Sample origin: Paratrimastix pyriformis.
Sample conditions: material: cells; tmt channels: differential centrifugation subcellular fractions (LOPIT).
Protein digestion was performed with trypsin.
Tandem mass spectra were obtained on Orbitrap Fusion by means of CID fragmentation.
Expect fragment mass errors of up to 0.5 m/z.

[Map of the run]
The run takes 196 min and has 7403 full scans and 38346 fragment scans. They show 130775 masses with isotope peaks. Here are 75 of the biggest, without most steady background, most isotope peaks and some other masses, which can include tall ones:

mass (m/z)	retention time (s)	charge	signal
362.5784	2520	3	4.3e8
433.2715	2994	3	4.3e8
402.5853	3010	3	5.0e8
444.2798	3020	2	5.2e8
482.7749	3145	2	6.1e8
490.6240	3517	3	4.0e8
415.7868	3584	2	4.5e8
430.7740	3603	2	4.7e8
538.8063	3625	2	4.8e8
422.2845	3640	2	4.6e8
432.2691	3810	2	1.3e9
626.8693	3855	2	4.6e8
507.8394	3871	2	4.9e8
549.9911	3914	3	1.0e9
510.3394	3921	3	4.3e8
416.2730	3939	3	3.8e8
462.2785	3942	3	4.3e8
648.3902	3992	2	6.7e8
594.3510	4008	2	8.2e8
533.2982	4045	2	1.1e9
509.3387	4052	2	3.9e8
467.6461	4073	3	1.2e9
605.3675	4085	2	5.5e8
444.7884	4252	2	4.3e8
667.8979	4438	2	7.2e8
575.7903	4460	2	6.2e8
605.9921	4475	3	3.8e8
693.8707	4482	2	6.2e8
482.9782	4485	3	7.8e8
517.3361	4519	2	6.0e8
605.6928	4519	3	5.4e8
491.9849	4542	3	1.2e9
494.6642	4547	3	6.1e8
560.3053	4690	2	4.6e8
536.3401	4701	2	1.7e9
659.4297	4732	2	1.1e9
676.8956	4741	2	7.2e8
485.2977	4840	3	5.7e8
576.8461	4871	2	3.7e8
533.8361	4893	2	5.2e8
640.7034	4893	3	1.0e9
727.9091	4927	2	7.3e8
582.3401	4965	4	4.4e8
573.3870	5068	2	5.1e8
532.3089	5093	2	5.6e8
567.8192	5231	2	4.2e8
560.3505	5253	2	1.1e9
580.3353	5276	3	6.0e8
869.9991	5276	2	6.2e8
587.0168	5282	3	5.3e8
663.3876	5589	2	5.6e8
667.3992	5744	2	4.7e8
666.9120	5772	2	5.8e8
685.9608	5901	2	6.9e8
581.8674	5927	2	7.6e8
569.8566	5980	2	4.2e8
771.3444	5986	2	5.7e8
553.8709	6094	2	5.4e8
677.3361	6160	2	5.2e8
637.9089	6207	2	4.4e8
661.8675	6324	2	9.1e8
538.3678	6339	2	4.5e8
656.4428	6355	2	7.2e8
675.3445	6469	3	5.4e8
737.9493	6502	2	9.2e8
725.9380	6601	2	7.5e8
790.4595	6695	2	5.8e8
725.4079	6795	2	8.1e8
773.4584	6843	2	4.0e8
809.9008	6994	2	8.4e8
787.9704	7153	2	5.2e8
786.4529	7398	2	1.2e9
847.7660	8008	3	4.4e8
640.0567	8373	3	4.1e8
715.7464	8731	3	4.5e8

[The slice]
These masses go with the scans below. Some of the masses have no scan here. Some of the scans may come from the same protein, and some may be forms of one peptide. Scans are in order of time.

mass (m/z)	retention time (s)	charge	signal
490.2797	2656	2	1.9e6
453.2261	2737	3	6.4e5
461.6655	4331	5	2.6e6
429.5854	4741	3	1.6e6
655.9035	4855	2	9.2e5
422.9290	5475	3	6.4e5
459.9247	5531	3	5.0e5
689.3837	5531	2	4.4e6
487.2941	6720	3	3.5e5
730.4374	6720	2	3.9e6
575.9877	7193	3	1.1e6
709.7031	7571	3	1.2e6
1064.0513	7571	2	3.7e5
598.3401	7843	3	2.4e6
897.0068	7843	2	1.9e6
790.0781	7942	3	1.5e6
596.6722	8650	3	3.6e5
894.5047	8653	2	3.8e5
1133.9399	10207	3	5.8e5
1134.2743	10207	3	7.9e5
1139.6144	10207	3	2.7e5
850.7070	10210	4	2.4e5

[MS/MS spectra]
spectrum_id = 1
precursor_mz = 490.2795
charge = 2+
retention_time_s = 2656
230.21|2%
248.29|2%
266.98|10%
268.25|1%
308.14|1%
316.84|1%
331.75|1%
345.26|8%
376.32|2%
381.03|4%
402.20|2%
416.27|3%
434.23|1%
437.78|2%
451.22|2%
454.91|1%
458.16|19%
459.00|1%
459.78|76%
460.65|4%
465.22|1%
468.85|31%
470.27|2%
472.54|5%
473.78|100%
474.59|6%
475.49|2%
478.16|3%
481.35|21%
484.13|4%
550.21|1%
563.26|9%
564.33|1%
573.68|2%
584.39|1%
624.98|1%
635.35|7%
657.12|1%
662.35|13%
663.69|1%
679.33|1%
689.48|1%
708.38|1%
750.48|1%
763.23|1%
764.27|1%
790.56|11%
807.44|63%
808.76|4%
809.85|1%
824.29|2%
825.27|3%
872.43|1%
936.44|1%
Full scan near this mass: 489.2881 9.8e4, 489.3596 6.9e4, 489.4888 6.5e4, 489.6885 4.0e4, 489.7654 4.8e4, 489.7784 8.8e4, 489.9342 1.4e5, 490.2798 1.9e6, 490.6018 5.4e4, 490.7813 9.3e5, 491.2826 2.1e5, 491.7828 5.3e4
Interpreted peaks: none
Call: unassigned

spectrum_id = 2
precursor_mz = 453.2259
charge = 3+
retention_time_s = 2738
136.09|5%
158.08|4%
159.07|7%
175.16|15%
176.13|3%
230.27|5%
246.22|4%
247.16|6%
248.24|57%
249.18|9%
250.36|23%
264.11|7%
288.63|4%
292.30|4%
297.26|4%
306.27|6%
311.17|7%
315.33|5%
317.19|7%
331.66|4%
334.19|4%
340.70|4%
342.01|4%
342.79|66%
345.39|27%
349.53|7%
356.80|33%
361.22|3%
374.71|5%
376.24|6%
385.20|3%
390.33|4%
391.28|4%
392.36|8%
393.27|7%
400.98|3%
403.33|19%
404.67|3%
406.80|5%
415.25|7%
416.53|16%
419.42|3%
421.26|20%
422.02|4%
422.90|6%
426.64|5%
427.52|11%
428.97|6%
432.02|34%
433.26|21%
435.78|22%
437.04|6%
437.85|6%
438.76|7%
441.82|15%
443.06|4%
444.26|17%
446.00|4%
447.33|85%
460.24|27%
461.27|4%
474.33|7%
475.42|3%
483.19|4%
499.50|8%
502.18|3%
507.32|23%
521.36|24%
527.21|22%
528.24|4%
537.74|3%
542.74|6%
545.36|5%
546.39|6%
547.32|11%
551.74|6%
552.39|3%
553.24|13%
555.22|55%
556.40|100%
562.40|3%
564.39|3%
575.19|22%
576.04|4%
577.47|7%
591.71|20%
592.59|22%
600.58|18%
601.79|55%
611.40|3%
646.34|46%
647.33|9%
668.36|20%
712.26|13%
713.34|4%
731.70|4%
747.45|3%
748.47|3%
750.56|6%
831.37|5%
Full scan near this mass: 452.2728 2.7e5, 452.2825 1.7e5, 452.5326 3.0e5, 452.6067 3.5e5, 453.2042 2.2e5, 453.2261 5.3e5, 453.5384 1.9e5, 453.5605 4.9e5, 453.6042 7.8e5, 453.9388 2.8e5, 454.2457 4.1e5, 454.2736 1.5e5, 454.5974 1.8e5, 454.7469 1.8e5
Interpreted peaks: 175.16 y1, 246.22 y2, 345.39 y3, 460.24 y4, 646.34 y5, 392.36 y6 2+, 415.25 b2, 575.19 b3, 712.26 b4, 356.80 b4 2+, 507.32 b6 2+, 592.59 b8 2+, 547.32 a3, 447.33 p-H2O 3+, 159.07 W immonium, 461.27 y4 13C, 576.04 b3 13C, 647.33 y5 13C, 713.34 b4 13C
Call: [TMT6plex]-GQC[Carbamidomethyl]HWDVAR (probable)
Source protein: Condensin-2 complex subunit H2 (PAPYR_10962, A0ABQ8U6N2)

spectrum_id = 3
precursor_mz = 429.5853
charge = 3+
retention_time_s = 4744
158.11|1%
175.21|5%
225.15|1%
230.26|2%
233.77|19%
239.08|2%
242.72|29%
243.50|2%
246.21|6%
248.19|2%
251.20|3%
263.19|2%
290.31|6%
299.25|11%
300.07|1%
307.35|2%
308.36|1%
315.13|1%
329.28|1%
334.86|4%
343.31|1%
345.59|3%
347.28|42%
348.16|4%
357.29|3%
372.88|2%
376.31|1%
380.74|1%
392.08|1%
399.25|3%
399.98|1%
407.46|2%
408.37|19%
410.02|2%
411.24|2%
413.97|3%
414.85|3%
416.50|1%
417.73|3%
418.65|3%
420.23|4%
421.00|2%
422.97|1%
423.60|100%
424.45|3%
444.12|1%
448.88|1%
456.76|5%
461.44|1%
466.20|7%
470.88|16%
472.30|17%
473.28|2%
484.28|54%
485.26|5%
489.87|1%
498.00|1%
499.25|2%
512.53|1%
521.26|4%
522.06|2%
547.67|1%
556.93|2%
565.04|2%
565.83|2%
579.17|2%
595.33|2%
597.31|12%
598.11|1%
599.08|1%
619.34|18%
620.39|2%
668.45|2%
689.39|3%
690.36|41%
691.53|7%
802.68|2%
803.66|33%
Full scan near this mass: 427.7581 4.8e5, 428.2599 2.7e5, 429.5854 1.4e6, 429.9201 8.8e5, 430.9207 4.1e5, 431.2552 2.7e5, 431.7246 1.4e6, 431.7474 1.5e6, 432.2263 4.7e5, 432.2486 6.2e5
Interpreted peaks: 175.21 y1, 246.21 y2, 347.28 y3, 484.28 y4, 242.72 y4 2+, 597.31 y5, 299.25 y5 2+, 668.45 y6, 334.86 y6 2+, 408.37 y7 2+, 472.30 b2, 619.34 b3, 690.36 b4, 803.66 b5, 470.88 b6 2+, 521.26 b7 2+, 233.77 y4-H2O 2+, 423.60 p-H2O 3+, 473.28 b2 13C, 485.26 y4 13C, 620.39 b3 13C, 691.53 b4 13C
Call: [TMT6plex]-IEFALHTAR (confident)
Source protein: Serine/threonine-protein kinase CTR1 (PAPYR_3744, A0ABQ8ULF4)

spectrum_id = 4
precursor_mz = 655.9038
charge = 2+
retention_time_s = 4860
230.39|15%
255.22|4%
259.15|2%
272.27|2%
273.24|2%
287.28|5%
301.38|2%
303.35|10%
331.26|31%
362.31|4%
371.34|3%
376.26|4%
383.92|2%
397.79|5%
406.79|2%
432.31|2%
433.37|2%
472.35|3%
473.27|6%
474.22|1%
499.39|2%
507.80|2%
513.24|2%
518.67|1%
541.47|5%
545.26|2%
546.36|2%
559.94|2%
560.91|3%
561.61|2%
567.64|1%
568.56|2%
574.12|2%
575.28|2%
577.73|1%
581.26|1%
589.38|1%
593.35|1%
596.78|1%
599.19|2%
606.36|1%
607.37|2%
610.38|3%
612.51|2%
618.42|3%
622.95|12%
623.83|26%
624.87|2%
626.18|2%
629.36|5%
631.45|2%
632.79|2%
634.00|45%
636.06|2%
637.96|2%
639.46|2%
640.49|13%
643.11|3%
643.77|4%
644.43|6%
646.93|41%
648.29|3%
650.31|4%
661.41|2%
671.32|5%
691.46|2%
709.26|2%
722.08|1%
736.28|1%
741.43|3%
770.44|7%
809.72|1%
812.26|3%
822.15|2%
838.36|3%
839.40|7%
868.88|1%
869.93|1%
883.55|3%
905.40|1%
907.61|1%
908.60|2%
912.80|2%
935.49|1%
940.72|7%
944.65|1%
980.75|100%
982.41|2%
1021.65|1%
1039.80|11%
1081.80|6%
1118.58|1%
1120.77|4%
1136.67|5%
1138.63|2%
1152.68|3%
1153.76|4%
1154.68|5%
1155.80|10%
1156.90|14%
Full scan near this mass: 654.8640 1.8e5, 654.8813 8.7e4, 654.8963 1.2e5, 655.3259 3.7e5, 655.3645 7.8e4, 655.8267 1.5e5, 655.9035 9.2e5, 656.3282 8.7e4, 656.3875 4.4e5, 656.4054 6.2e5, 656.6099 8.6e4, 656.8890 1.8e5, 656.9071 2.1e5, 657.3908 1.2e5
Interpreted peaks: 371.34 y3, 499.39 y4, 671.32 y6, 770.44 y7, 883.55 y8, 980.75 y9, 331.26 b1, 541.47 b3, 640.49 b4, 741.43 b5, 940.72 b7, 1039.80 b8, 1136.67 b9, 255.22 y2-NH3, 303.35 a1, 612.51 a4, 646.93 p-H2O 2+
Call: [TMT6plex]-TPLVTAQVPR (confident)
Source protein: RanBP2-type domain-containing protein (PAPYR_6827, A0ABQ8UK69)

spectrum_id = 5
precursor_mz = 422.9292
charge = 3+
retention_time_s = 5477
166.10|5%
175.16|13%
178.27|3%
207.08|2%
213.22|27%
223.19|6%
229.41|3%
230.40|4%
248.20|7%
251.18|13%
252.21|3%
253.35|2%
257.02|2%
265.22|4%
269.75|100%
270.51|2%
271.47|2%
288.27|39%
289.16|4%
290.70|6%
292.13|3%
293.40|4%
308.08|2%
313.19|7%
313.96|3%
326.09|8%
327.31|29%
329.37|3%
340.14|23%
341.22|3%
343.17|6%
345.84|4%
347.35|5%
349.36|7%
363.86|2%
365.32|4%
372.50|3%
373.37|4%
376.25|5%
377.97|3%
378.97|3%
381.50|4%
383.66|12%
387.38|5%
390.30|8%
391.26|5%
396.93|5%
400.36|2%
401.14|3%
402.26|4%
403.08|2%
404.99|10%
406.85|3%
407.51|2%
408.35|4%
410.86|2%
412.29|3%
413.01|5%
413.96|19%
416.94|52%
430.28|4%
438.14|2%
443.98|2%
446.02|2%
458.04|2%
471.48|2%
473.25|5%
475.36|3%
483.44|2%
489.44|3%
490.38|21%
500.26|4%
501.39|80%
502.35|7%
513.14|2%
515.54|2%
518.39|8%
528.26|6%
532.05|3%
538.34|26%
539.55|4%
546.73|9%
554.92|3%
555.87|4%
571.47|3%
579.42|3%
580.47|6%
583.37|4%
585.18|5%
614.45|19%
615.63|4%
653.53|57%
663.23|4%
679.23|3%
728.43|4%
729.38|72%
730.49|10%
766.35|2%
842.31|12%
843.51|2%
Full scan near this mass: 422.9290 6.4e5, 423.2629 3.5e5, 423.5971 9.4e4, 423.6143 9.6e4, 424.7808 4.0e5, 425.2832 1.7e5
Interpreted peaks: 175.16 y1, 288.27 y2, 213.22 y3 2+, 538.34 y4, 269.75 y4 2+, 653.53 y5, 327.31 y5 2+, 383.66 y6 2+, 430.28 b2, 501.39 b3, 251.18 b3 2+, 614.45 b4, 729.38 b5, 490.38 b7 2+, 546.73 b8 2+, 416.94 p-H2O 3+, 502.35 b3 13C, 615.63 b4 13C, 730.49 b5 13C
Call: [TMT6plex]-ISAIDLHIR (confident)
Source protein: Serine/threonine-protein kinase CTR1 (PAPYR_3744, A0ABQ8ULF4)

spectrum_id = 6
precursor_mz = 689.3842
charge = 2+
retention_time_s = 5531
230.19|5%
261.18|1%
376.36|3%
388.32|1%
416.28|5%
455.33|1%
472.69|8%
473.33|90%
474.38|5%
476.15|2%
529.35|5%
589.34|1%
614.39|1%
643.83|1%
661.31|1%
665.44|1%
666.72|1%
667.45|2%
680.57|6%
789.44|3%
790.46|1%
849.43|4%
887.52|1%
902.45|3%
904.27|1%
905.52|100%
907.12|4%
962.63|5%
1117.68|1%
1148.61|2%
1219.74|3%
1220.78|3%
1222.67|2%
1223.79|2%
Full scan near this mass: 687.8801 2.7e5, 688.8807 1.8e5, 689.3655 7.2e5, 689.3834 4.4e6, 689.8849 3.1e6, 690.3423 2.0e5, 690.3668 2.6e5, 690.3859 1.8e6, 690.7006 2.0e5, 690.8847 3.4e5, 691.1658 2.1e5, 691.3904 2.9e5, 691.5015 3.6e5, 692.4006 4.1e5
Interpreted peaks: 376.36 y1, 473.33 y2, 849.43 y5, 962.63 y6, 416.28 b1, 529.35 b2, 905.52 b5, 388.32 a1, 680.57 p-H2O 2+, 474.38 y2 13C
Call: [TMT6plex]-WLC[Carbamidomethyl]TDPK[TMT6plex] (probable)
Source protein: Alpha/beta hydrolase (PAPYR_7839, A0ABQ8UHB1)

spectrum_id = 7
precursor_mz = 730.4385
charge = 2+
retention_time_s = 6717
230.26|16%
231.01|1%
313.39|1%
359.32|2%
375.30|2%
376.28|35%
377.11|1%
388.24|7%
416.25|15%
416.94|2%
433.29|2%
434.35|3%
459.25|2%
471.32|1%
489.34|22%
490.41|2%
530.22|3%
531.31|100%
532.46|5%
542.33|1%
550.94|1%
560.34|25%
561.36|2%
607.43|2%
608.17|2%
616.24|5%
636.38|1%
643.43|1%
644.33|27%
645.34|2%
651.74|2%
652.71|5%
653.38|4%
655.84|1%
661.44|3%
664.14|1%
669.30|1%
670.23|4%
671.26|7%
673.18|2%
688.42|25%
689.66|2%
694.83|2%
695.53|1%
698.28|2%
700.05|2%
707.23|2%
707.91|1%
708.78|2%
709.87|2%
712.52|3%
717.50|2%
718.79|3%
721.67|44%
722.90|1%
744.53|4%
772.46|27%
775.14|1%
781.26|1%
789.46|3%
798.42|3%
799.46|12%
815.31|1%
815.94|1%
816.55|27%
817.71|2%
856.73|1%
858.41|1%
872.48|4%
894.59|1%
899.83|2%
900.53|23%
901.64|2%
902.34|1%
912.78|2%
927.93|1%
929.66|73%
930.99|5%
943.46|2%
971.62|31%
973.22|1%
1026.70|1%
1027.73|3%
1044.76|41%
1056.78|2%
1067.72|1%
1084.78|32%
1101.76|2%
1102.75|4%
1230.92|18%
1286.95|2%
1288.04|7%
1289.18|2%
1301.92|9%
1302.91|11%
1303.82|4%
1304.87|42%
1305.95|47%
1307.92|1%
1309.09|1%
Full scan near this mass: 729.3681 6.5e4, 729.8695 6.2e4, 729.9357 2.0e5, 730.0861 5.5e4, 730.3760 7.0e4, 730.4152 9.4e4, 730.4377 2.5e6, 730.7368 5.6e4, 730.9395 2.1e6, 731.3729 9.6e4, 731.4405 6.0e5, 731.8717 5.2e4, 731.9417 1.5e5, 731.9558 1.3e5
Interpreted peaks: 376.28 y1, 489.34 y2, 560.34 y3, 688.42 y4, 816.55 y5, 929.66 y6, 1044.76 y7, 416.25 b1, 531.31 b2, 644.33 b3, 772.46 b4, 900.53 b5, 971.62 b6, 1084.78 b7, 799.46 y5-NH3, 1027.73 y7-NH3, 388.24 a1, 744.53 a4, 872.48 a5, 943.46 a6, 721.67 p-H2O 2+, 377.11 y1 13C, 490.41 y2 13C, 532.46 b2 13C, 561.36 y3 13C, 645.34 b3 13C, 817.71 y5 13C, 901.64 b5 13C
Call: [TMT6plex]-WDIQQALK[TMT6plex] (confident)
Source protein: U3 small nucleolar RNA-associated protein 13 (PAPYR_5919, A0ABQ8UGI1)

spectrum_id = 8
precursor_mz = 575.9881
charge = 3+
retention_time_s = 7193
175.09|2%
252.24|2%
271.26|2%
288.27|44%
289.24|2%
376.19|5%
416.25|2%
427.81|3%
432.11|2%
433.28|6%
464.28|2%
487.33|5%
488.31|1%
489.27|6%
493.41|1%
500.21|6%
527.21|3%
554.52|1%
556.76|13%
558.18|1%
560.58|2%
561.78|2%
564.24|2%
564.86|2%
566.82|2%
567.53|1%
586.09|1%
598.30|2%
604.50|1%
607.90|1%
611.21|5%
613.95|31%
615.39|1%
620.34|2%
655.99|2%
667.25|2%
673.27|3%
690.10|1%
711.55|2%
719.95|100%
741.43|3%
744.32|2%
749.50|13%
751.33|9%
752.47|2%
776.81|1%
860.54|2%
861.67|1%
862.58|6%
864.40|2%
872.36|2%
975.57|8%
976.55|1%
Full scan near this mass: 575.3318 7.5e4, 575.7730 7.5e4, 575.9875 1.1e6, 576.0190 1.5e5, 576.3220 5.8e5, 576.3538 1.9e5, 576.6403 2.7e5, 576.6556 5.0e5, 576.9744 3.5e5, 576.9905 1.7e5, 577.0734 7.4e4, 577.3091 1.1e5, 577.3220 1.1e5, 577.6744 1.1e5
Interpreted peaks: 288.27 y2, 500.21 y4, 751.33 y6, 376.19 y6 2+, 489.27 y8 2+, 487.33 b3, 749.50 b5, 862.58 b6, 975.57 b7, 556.76 b8 2+, 613.95 b9 2+, 719.95 b11 2+, 488.31 b3 13C, 752.47 y6 13C, 976.55 b7 13C
Call: [TMT6plex]-GSLFDILHNPDIR (confident)
Source protein: Serine/threonine-protein kinase CTR1 (PAPYR_3744, A0ABQ8ULF4)

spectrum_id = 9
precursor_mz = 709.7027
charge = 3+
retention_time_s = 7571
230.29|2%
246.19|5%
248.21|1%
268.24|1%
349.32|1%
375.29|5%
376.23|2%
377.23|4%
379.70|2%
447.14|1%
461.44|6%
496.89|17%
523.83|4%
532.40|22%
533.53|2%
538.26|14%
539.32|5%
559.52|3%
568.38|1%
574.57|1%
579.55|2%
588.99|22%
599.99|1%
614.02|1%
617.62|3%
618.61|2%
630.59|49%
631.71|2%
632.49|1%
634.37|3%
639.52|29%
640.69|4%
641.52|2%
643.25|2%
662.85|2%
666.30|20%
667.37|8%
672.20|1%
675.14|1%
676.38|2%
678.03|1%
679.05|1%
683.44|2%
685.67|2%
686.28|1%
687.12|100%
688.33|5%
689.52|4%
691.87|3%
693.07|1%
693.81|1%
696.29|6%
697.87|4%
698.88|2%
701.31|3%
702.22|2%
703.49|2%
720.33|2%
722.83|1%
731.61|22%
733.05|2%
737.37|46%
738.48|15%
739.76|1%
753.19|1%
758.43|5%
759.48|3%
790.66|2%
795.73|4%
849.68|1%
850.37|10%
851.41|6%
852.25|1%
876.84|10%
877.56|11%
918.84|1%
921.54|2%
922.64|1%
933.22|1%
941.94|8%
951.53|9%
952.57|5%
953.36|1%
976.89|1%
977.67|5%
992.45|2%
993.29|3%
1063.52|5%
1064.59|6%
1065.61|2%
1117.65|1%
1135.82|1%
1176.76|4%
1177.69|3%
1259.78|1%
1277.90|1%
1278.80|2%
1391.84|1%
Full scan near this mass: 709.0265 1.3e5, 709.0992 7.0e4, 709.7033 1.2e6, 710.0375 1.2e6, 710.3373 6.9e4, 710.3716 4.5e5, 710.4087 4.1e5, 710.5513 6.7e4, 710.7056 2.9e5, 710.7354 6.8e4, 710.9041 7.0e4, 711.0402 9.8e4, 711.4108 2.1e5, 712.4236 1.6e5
Interpreted peaks: 246.19 y2, 375.29 y3, 538.26 y4, 666.30 y5, 737.37 y6, 850.37 y7, 951.53 y8, 1064.59 y9, 685.67 y12 2+, 643.25 b4, 758.43 b5, 992.45 b7, 496.89 b7 2+, 1063.52 b8, 532.40 b8 2+, 1176.76 b9, 588.99 b9 2+, 639.52 b10 2+, 731.61 b12 2+, 876.84 b14 2+, 941.94 b15 2+, 676.38 y12-H2O 2+, 630.59 b10-H2O 2+, 687.12 b11-H2O 2+, 376.23 y3 13C, 539.32 y4 13C, 667.37 y5 13C, 738.48 y6 13C, 759.48 b5 13C, 851.41 y7 13C, 952.57 y8 13C, 1065.61 y9 13C, 1177.69 b9 13C
Call: [TMT6plex]-DVAQDYAALTLAQYEAR (confident)
Source protein: Protein Abitram (PAPYR_8551, A0ABQ8UCT8)

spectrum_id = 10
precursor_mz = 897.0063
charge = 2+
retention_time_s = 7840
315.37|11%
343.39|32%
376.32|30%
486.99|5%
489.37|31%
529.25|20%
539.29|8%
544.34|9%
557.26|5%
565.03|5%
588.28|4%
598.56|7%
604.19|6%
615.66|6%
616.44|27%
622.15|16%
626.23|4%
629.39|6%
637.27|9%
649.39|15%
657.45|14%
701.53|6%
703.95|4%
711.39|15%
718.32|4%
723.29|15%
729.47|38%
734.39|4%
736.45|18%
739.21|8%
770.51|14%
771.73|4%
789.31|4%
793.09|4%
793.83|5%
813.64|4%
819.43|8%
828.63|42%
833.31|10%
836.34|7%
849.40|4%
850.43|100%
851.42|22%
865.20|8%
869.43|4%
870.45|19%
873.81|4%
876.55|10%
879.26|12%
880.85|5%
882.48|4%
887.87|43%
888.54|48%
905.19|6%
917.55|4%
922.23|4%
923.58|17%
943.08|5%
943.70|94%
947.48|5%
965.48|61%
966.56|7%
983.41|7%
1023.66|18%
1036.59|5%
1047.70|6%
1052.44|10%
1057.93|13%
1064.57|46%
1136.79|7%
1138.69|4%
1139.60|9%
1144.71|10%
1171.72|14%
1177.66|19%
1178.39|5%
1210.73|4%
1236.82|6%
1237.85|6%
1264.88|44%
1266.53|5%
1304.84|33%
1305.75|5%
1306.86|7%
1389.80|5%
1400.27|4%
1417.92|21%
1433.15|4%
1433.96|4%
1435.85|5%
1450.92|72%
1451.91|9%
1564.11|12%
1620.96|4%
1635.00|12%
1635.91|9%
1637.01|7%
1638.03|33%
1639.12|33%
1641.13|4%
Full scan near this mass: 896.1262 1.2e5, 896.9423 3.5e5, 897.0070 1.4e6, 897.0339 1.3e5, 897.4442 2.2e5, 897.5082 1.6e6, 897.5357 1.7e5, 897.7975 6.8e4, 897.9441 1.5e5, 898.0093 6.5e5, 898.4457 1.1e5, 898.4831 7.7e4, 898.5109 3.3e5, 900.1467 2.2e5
Interpreted peaks: 376.32 y1, 489.37 y2, 649.39 y3, 736.45 y4, 850.43 y5, 965.48 y6, 1064.57 y7, 1177.66 y8, 1264.88 y9, 1450.92 y10, 343.39 b1, 529.25 b2, 616.44 b3, 729.47 b4, 828.63 b5, 943.70 b6, 1144.71 b8, 1304.84 b9, 1417.92 b10, 947.48 y6-H2O, 1047.70 y7-NH3, 598.56 b3-H2O, 711.39 b4-H2O, 315.37 a1, 588.28 a3, 701.53 a4, 1389.80 a10, 887.87 p-H2O 2+, 851.42 y5 13C, 966.56 y6 13C, 1305.75 b9 13C, 1451.91 y10 13C
Call: [TMT6plex]-IWSLVDNSC[Carbamidomethyl]IK[TMT6plex] (confident)
Source protein: U3 small nucleolar RNA-associated protein 13 (PAPYR_5919, A0ABQ8UGI1)

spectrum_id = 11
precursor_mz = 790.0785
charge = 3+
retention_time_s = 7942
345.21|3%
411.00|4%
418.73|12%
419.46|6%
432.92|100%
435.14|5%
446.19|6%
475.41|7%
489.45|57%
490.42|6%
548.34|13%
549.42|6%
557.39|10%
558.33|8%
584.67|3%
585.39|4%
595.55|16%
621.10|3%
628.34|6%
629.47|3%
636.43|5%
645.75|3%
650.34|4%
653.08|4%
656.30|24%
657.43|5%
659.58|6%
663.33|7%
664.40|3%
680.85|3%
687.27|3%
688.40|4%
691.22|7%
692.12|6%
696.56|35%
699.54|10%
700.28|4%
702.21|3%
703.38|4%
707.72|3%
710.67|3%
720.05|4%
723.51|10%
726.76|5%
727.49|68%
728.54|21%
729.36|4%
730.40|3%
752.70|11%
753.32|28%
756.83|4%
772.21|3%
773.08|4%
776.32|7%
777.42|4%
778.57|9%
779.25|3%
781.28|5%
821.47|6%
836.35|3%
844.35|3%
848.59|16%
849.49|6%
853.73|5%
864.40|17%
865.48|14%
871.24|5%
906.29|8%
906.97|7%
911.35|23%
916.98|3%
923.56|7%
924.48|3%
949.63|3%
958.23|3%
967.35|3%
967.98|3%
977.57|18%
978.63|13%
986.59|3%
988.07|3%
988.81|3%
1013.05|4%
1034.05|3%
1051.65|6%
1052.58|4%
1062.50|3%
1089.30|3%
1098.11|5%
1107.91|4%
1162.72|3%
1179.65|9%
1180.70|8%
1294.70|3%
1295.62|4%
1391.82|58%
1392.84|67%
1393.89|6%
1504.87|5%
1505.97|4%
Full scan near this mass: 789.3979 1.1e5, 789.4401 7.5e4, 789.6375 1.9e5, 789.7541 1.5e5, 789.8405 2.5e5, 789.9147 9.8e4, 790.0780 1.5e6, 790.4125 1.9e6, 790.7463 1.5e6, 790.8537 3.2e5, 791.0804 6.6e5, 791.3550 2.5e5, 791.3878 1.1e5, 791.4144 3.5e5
Interpreted peaks: 548.34 y4, 663.33 y5, 923.56 y7, 1051.65 y8, 1179.65 y9, 1294.70 y10, 1391.82 y11, 696.56 y11 2+, 1504.87 y12, 753.32 y12 2+, 821.47 y13 2+, 345.21 b1, 446.19 b2, 656.30 b4, 727.49 b5, 864.40 b6, 432.92 b6 2+, 977.57 b7, 489.45 b7 2+, 595.55 b9 2+, 723.51 b11 2+, 911.35 b14 2+, 699.54 a5, 549.42 y4 13C, 657.43 b4 13C, 664.40 y5 13C, 728.54 b5 13C, 924.48 y7 13C, 978.63 b7 13C, 1052.58 y8 13C, 1180.70 y9 13C, 1505.97 y12 13C
Call: [TMT6plex]-DTPIAHLPDQQFLDIMER (confident)
Source protein: Gramicidin biosynthesis protein (PAPYR_4027, A0ABQ8UL74)

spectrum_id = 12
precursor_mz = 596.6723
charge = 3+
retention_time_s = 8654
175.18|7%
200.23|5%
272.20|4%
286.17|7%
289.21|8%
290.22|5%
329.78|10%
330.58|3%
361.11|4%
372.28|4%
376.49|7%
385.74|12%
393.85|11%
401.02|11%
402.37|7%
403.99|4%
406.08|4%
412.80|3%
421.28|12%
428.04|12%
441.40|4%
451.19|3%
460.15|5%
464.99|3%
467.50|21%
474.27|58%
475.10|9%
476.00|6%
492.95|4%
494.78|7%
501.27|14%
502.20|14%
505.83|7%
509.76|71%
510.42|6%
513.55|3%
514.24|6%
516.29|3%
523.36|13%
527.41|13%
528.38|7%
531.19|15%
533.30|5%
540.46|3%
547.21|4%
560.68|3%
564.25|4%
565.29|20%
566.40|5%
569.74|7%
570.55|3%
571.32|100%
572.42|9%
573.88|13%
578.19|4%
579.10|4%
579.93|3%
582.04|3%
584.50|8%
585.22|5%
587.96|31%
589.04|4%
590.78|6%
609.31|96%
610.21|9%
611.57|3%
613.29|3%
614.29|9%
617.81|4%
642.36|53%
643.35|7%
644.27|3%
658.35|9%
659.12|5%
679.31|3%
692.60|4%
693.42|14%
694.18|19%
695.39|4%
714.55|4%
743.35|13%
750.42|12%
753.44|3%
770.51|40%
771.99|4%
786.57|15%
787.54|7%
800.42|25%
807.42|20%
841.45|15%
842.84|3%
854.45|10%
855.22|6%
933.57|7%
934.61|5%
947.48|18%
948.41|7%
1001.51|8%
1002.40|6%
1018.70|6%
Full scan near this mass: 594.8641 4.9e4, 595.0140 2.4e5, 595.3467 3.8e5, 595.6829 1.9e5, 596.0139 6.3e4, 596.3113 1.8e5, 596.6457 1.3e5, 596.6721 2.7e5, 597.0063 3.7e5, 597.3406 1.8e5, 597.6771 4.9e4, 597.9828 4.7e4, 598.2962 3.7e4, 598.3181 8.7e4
Interpreted peaks: 175.18 y1, 361.11 y2, 474.27 y3, 571.32 y4, 642.36 y5, 770.51 y6, 385.74 y6 2+, 841.45 y7, 421.28 y7 2+, 494.78 y8 2+, 523.36 y9 2+, 587.96 y10 2+, 501.27 b3, 614.29 b4, 743.35 b5, 800.42 b6, 947.48 b7, 509.76 b8 2+, 573.88 b9 2+, 609.31 b10 2+, 658.35 b11 2+, 807.42 b13 2+, 475.10 y3 13C, 572.42 y4 13C, 643.35 y5 13C, 948.41 b7 13C
Call: [TMT6plex]-TGLLEGFAQAPLWR (confident)
Source protein: Condensin-2 complex subunit H2 (PAPYR_10962, A0ABQ8U6N2)

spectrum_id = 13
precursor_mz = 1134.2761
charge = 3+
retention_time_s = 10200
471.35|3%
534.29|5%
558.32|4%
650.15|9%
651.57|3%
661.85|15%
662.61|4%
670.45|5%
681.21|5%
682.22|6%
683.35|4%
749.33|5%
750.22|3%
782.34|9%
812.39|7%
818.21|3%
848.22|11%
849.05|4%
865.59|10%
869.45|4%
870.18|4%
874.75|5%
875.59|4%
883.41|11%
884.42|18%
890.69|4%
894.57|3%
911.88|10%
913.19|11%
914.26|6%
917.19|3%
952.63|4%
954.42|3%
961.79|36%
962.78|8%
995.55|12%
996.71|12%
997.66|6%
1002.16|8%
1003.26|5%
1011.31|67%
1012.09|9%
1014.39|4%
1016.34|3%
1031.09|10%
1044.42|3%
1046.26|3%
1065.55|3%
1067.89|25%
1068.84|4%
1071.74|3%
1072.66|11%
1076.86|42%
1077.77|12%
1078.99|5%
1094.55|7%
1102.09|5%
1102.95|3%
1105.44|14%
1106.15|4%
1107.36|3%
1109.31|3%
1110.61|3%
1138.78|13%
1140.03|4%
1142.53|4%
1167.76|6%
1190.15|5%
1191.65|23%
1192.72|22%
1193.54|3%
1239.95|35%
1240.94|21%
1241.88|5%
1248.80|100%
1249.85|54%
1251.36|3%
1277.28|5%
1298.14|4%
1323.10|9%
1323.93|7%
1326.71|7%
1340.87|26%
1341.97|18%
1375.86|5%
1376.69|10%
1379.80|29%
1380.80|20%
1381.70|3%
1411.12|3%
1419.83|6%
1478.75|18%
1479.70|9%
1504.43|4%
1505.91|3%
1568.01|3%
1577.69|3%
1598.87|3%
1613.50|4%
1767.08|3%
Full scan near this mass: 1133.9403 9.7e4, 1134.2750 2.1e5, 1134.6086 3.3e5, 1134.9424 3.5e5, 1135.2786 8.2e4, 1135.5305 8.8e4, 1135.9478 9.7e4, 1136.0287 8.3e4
Interpreted peaks: 749.33 y7, 995.55 y9, 1094.55 y10, 1191.65 y11, 1248.80 y12, 1379.80 y13, 1478.75 y14, 818.21 y16 2+, 471.35 b2, 1138.78 b9, 1239.95 b10, 1340.87 b11, 848.22 b15 2+, 883.41 b16 2+, 961.79 b18 2+, 1011.31 b19 2+, 1076.86 b20 2+, 1105.44 b21 2+, 1375.86 b26 2+, 1613.50 b31 2+, 865.59 b6-H2O, 952.63 b18-H2O 2+, 1002.16 b19-H2O 2+, 1067.89 b20-H2O 2+ or b8, 750.22 y7 13C, 1240.94 b10 13C, 1249.85 y12 13C, 1341.97 b11 13C, 1380.80 y13 13C, 1479.70 y14 13C
Call: [TMT6plex]-QLPLTTLAATTPEGAAGVVMGPVFVVSGSEDR as its M+1 isotope (confident)
Source protein: U3 small nucleolar RNA-associated protein 13 (PAPYR_5919, A0ABQ8UGI1)

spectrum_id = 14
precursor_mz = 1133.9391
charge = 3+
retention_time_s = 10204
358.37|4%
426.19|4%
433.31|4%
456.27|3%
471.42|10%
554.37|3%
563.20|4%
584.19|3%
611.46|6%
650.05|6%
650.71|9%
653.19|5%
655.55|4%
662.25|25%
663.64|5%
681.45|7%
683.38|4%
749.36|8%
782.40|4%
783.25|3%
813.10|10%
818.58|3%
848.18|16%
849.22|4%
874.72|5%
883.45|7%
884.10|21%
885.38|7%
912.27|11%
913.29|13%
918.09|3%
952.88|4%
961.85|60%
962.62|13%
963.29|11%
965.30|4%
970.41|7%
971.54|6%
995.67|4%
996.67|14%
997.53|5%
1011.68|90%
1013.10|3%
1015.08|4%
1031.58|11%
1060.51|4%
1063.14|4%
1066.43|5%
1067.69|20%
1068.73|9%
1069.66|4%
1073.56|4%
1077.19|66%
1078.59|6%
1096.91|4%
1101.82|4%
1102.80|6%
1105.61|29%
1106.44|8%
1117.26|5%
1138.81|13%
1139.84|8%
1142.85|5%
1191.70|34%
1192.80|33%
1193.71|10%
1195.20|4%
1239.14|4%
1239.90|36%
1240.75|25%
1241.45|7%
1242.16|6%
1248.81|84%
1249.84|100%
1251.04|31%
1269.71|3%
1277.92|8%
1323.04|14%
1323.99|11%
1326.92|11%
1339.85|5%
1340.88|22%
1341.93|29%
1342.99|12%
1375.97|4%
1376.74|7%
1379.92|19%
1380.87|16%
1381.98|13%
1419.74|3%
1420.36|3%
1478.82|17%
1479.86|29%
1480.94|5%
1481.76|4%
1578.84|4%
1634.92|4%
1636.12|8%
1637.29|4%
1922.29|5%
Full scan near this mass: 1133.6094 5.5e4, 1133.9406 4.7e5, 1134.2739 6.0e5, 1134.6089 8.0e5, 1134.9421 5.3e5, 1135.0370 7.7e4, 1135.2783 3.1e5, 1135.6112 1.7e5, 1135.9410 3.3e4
Interpreted peaks: 563.20 y5, 749.36 y7, 995.67 y9, 1191.70 y11, 1248.81 y12, 1379.92 y13, 1478.82 y14, 1634.92 y16, 358.37 b1, 471.42 b2, 681.45 b4, 782.40 b5, 996.67 b7, 1067.69 b8, 1138.81 b9, 1239.90 b10, 1340.88 b11, 912.27 b17 2+, 1922.29 b18, 961.85 b18 2+, 1375.97 b26 2+, 874.72 b16-H2O 2+, 848.18 b15 2+ or y8, 997.53 b7 13C, 1068.73 b8 13C, 1139.84 b9 13C, 1240.75 b10 13C, 1380.87 y13 13C
Call: [TMT6plex]-QLPLTTLAATTPEGAAGVVMGPVFVVSGSEDR (confident)
Source protein: U3 small nucleolar RNA-associated protein 13 (PAPYR_5919, A0ABQ8UGI1)

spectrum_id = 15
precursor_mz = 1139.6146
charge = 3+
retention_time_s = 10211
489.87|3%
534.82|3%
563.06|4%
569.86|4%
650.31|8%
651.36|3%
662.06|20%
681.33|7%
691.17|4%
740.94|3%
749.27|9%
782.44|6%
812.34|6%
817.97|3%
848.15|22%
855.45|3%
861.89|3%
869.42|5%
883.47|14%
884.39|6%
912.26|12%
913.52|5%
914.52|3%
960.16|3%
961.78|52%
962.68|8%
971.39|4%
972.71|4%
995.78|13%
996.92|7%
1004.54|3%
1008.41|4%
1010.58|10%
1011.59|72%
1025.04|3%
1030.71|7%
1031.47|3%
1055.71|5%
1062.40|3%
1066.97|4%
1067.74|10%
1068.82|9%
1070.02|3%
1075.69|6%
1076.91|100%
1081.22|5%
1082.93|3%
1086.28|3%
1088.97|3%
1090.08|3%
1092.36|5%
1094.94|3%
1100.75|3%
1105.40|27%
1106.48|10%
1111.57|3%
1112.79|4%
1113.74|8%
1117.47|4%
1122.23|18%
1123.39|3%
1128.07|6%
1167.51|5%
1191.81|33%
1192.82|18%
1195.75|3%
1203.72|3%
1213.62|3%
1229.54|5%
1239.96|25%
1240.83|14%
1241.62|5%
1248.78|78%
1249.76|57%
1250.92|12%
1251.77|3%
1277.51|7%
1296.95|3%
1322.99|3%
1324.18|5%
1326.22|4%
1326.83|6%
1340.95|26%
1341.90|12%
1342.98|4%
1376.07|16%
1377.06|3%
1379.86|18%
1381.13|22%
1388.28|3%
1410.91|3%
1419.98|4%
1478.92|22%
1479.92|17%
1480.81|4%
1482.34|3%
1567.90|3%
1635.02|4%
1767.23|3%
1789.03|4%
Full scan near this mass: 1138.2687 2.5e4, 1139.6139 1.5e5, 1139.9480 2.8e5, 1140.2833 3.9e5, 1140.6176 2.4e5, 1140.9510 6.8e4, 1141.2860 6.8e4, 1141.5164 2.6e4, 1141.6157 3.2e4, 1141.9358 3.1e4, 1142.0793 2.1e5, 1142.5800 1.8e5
Interpreted peaks: 650.31 y6, 749.27 y7, 995.78 y9, 1191.81 y11, 1248.78 y12, 1067.74 b8, 1239.96 b10, 1340.95 b11, 848.15 b15 2+, 912.26 b17 2+, 961.78 b18 2+, 1322.99 b11-H2O, 1419.98 b12-H2O, 883.47 b16 2+ or b6, 651.36 y6 13C, 1192.82 y11 13C, 1240.83 b10 13C, 1249.76 y12 13C, 1341.90 b11 13C
Call: [TMT6plex]-QLPLTTLAATTPEGAAGVVM[Oxidation]GPVFVVSGSEDR as its M+1 isotope (probable)
Source protein: U3 small nucleolar RNA-associated protein 13 (PAPYR_5919, A0ABQ8UGI1)

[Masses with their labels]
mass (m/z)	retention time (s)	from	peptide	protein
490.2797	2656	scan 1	unknown	-
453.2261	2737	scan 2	[TMT6plex]-GQC[Carbamidomethyl]HWDVAR	Condensin-2 complex subunit H2 (A0ABQ8U6N2)
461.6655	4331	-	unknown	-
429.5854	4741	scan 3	[TMT6plex]-IEFALHTAR	Serine/threonine-protein kinase CTR1 (A0ABQ8ULF4)
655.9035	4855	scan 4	[TMT6plex]-TPLVTAQVPR	RanBP2-type domain-containing protein (A0ABQ8UK69)
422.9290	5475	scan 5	[TMT6plex]-ISAIDLHIR	Serine/threonine-protein kinase CTR1 (A0ABQ8ULF4)
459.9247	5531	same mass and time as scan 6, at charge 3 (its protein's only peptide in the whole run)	[TMT6plex]-WLC[Carbamidomethyl]TDPK[TMT6plex]	Alpha/beta hydrolase (A0ABQ8UHB1) (rests on one peptide)
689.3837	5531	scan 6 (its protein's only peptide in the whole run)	[TMT6plex]-WLC[Carbamidomethyl]TDPK[TMT6plex]	Alpha/beta hydrolase (A0ABQ8UHB1) (rests on one peptide)
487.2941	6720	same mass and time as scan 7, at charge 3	[TMT6plex]-WDIQQALK[TMT6plex]	U3 small nucleolar RNA-associated protein 13 (A0ABQ8UGI1)
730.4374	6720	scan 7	[TMT6plex]-WDIQQALK[TMT6plex]	U3 small nucleolar RNA-associated protein 13 (A0ABQ8UGI1)
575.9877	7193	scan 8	[TMT6plex]-GSLFDILHNPDIR	Serine/threonine-protein kinase CTR1 (A0ABQ8ULF4)
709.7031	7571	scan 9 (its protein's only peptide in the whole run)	[TMT6plex]-DVAQDYAALTLAQYEAR	Protein Abitram (A0ABQ8UCT8) (rests on one peptide)
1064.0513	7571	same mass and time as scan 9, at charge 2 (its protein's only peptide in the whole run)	[TMT6plex]-DVAQDYAALTLAQYEAR	Protein Abitram (A0ABQ8UCT8) (rests on one peptide)
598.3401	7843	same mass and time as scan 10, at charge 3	[TMT6plex]-IWSLVDNSC[Carbamidomethyl]IK[TMT6plex]	U3 small nucleolar RNA-associated protein 13 (A0ABQ8UGI1)
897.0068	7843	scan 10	[TMT6plex]-IWSLVDNSC[Carbamidomethyl]IK[TMT6plex]	U3 small nucleolar RNA-associated protein 13 (A0ABQ8UGI1)
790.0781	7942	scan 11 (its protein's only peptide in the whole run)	[TMT6plex]-DTPIAHLPDQQFLDIMER	Gramicidin biosynthesis protein (A0ABQ8UL74) (rests on one peptide)
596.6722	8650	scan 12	[TMT6plex]-TGLLEGFAQAPLWR	Condensin-2 complex subunit H2 (A0ABQ8U6N2)
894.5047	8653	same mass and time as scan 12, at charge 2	[TMT6plex]-TGLLEGFAQAPLWR	Condensin-2 complex subunit H2 (A0ABQ8U6N2)
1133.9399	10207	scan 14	[TMT6plex]-QLPLTTLAATTPEGAAGVVMGPVFVVSGSEDR	U3 small nucleolar RNA-associated protein 13 (A0ABQ8UGI1)
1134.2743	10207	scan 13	[TMT6plex]-QLPLTTLAATTPEGAAGVVMGPVFVVSGSEDR as its M+1 isotope	U3 small nucleolar RNA-associated protein 13 (A0ABQ8UGI1)
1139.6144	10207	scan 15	[TMT6plex]-QLPLTTLAATTPEGAAGVVM[Oxidation]GPVFVVSGSEDR as its M+1 isotope	U3 small nucleolar RNA-associated protein 13 (A0ABQ8UGI1)
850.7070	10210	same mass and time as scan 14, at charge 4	[TMT6plex]-QLPLTTLAATTPEGAAGVVMGPVFVVSGSEDR	U3 small nucleolar RNA-associated protein 13 (A0ABQ8UGI1)

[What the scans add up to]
- Scans 2 and 12: 2 peptides of Condensin-2 complex subunit H2 (PAPYR_10962, A0ABQ8U6N2). These scans cover residues 227-240 and 914-922 of its 1068 residues.
- Scans 3, 5 and 8: 3 peptides of Serine/threonine-protein kinase CTR1 (PAPYR_3744, A0ABQ8ULF4). These scans cover residues 402-410, 492-504 and 511-519 of its 2540 residues.
- Scans 7, 10, 13, 14 and 15: 3 peptides of U3 small nucleolar RNA-associated protein 13 (PAPYR_5919, A0ABQ8UGI1). These scans cover residues 500-531, 536-543 and 670-680 of its 1188 residues.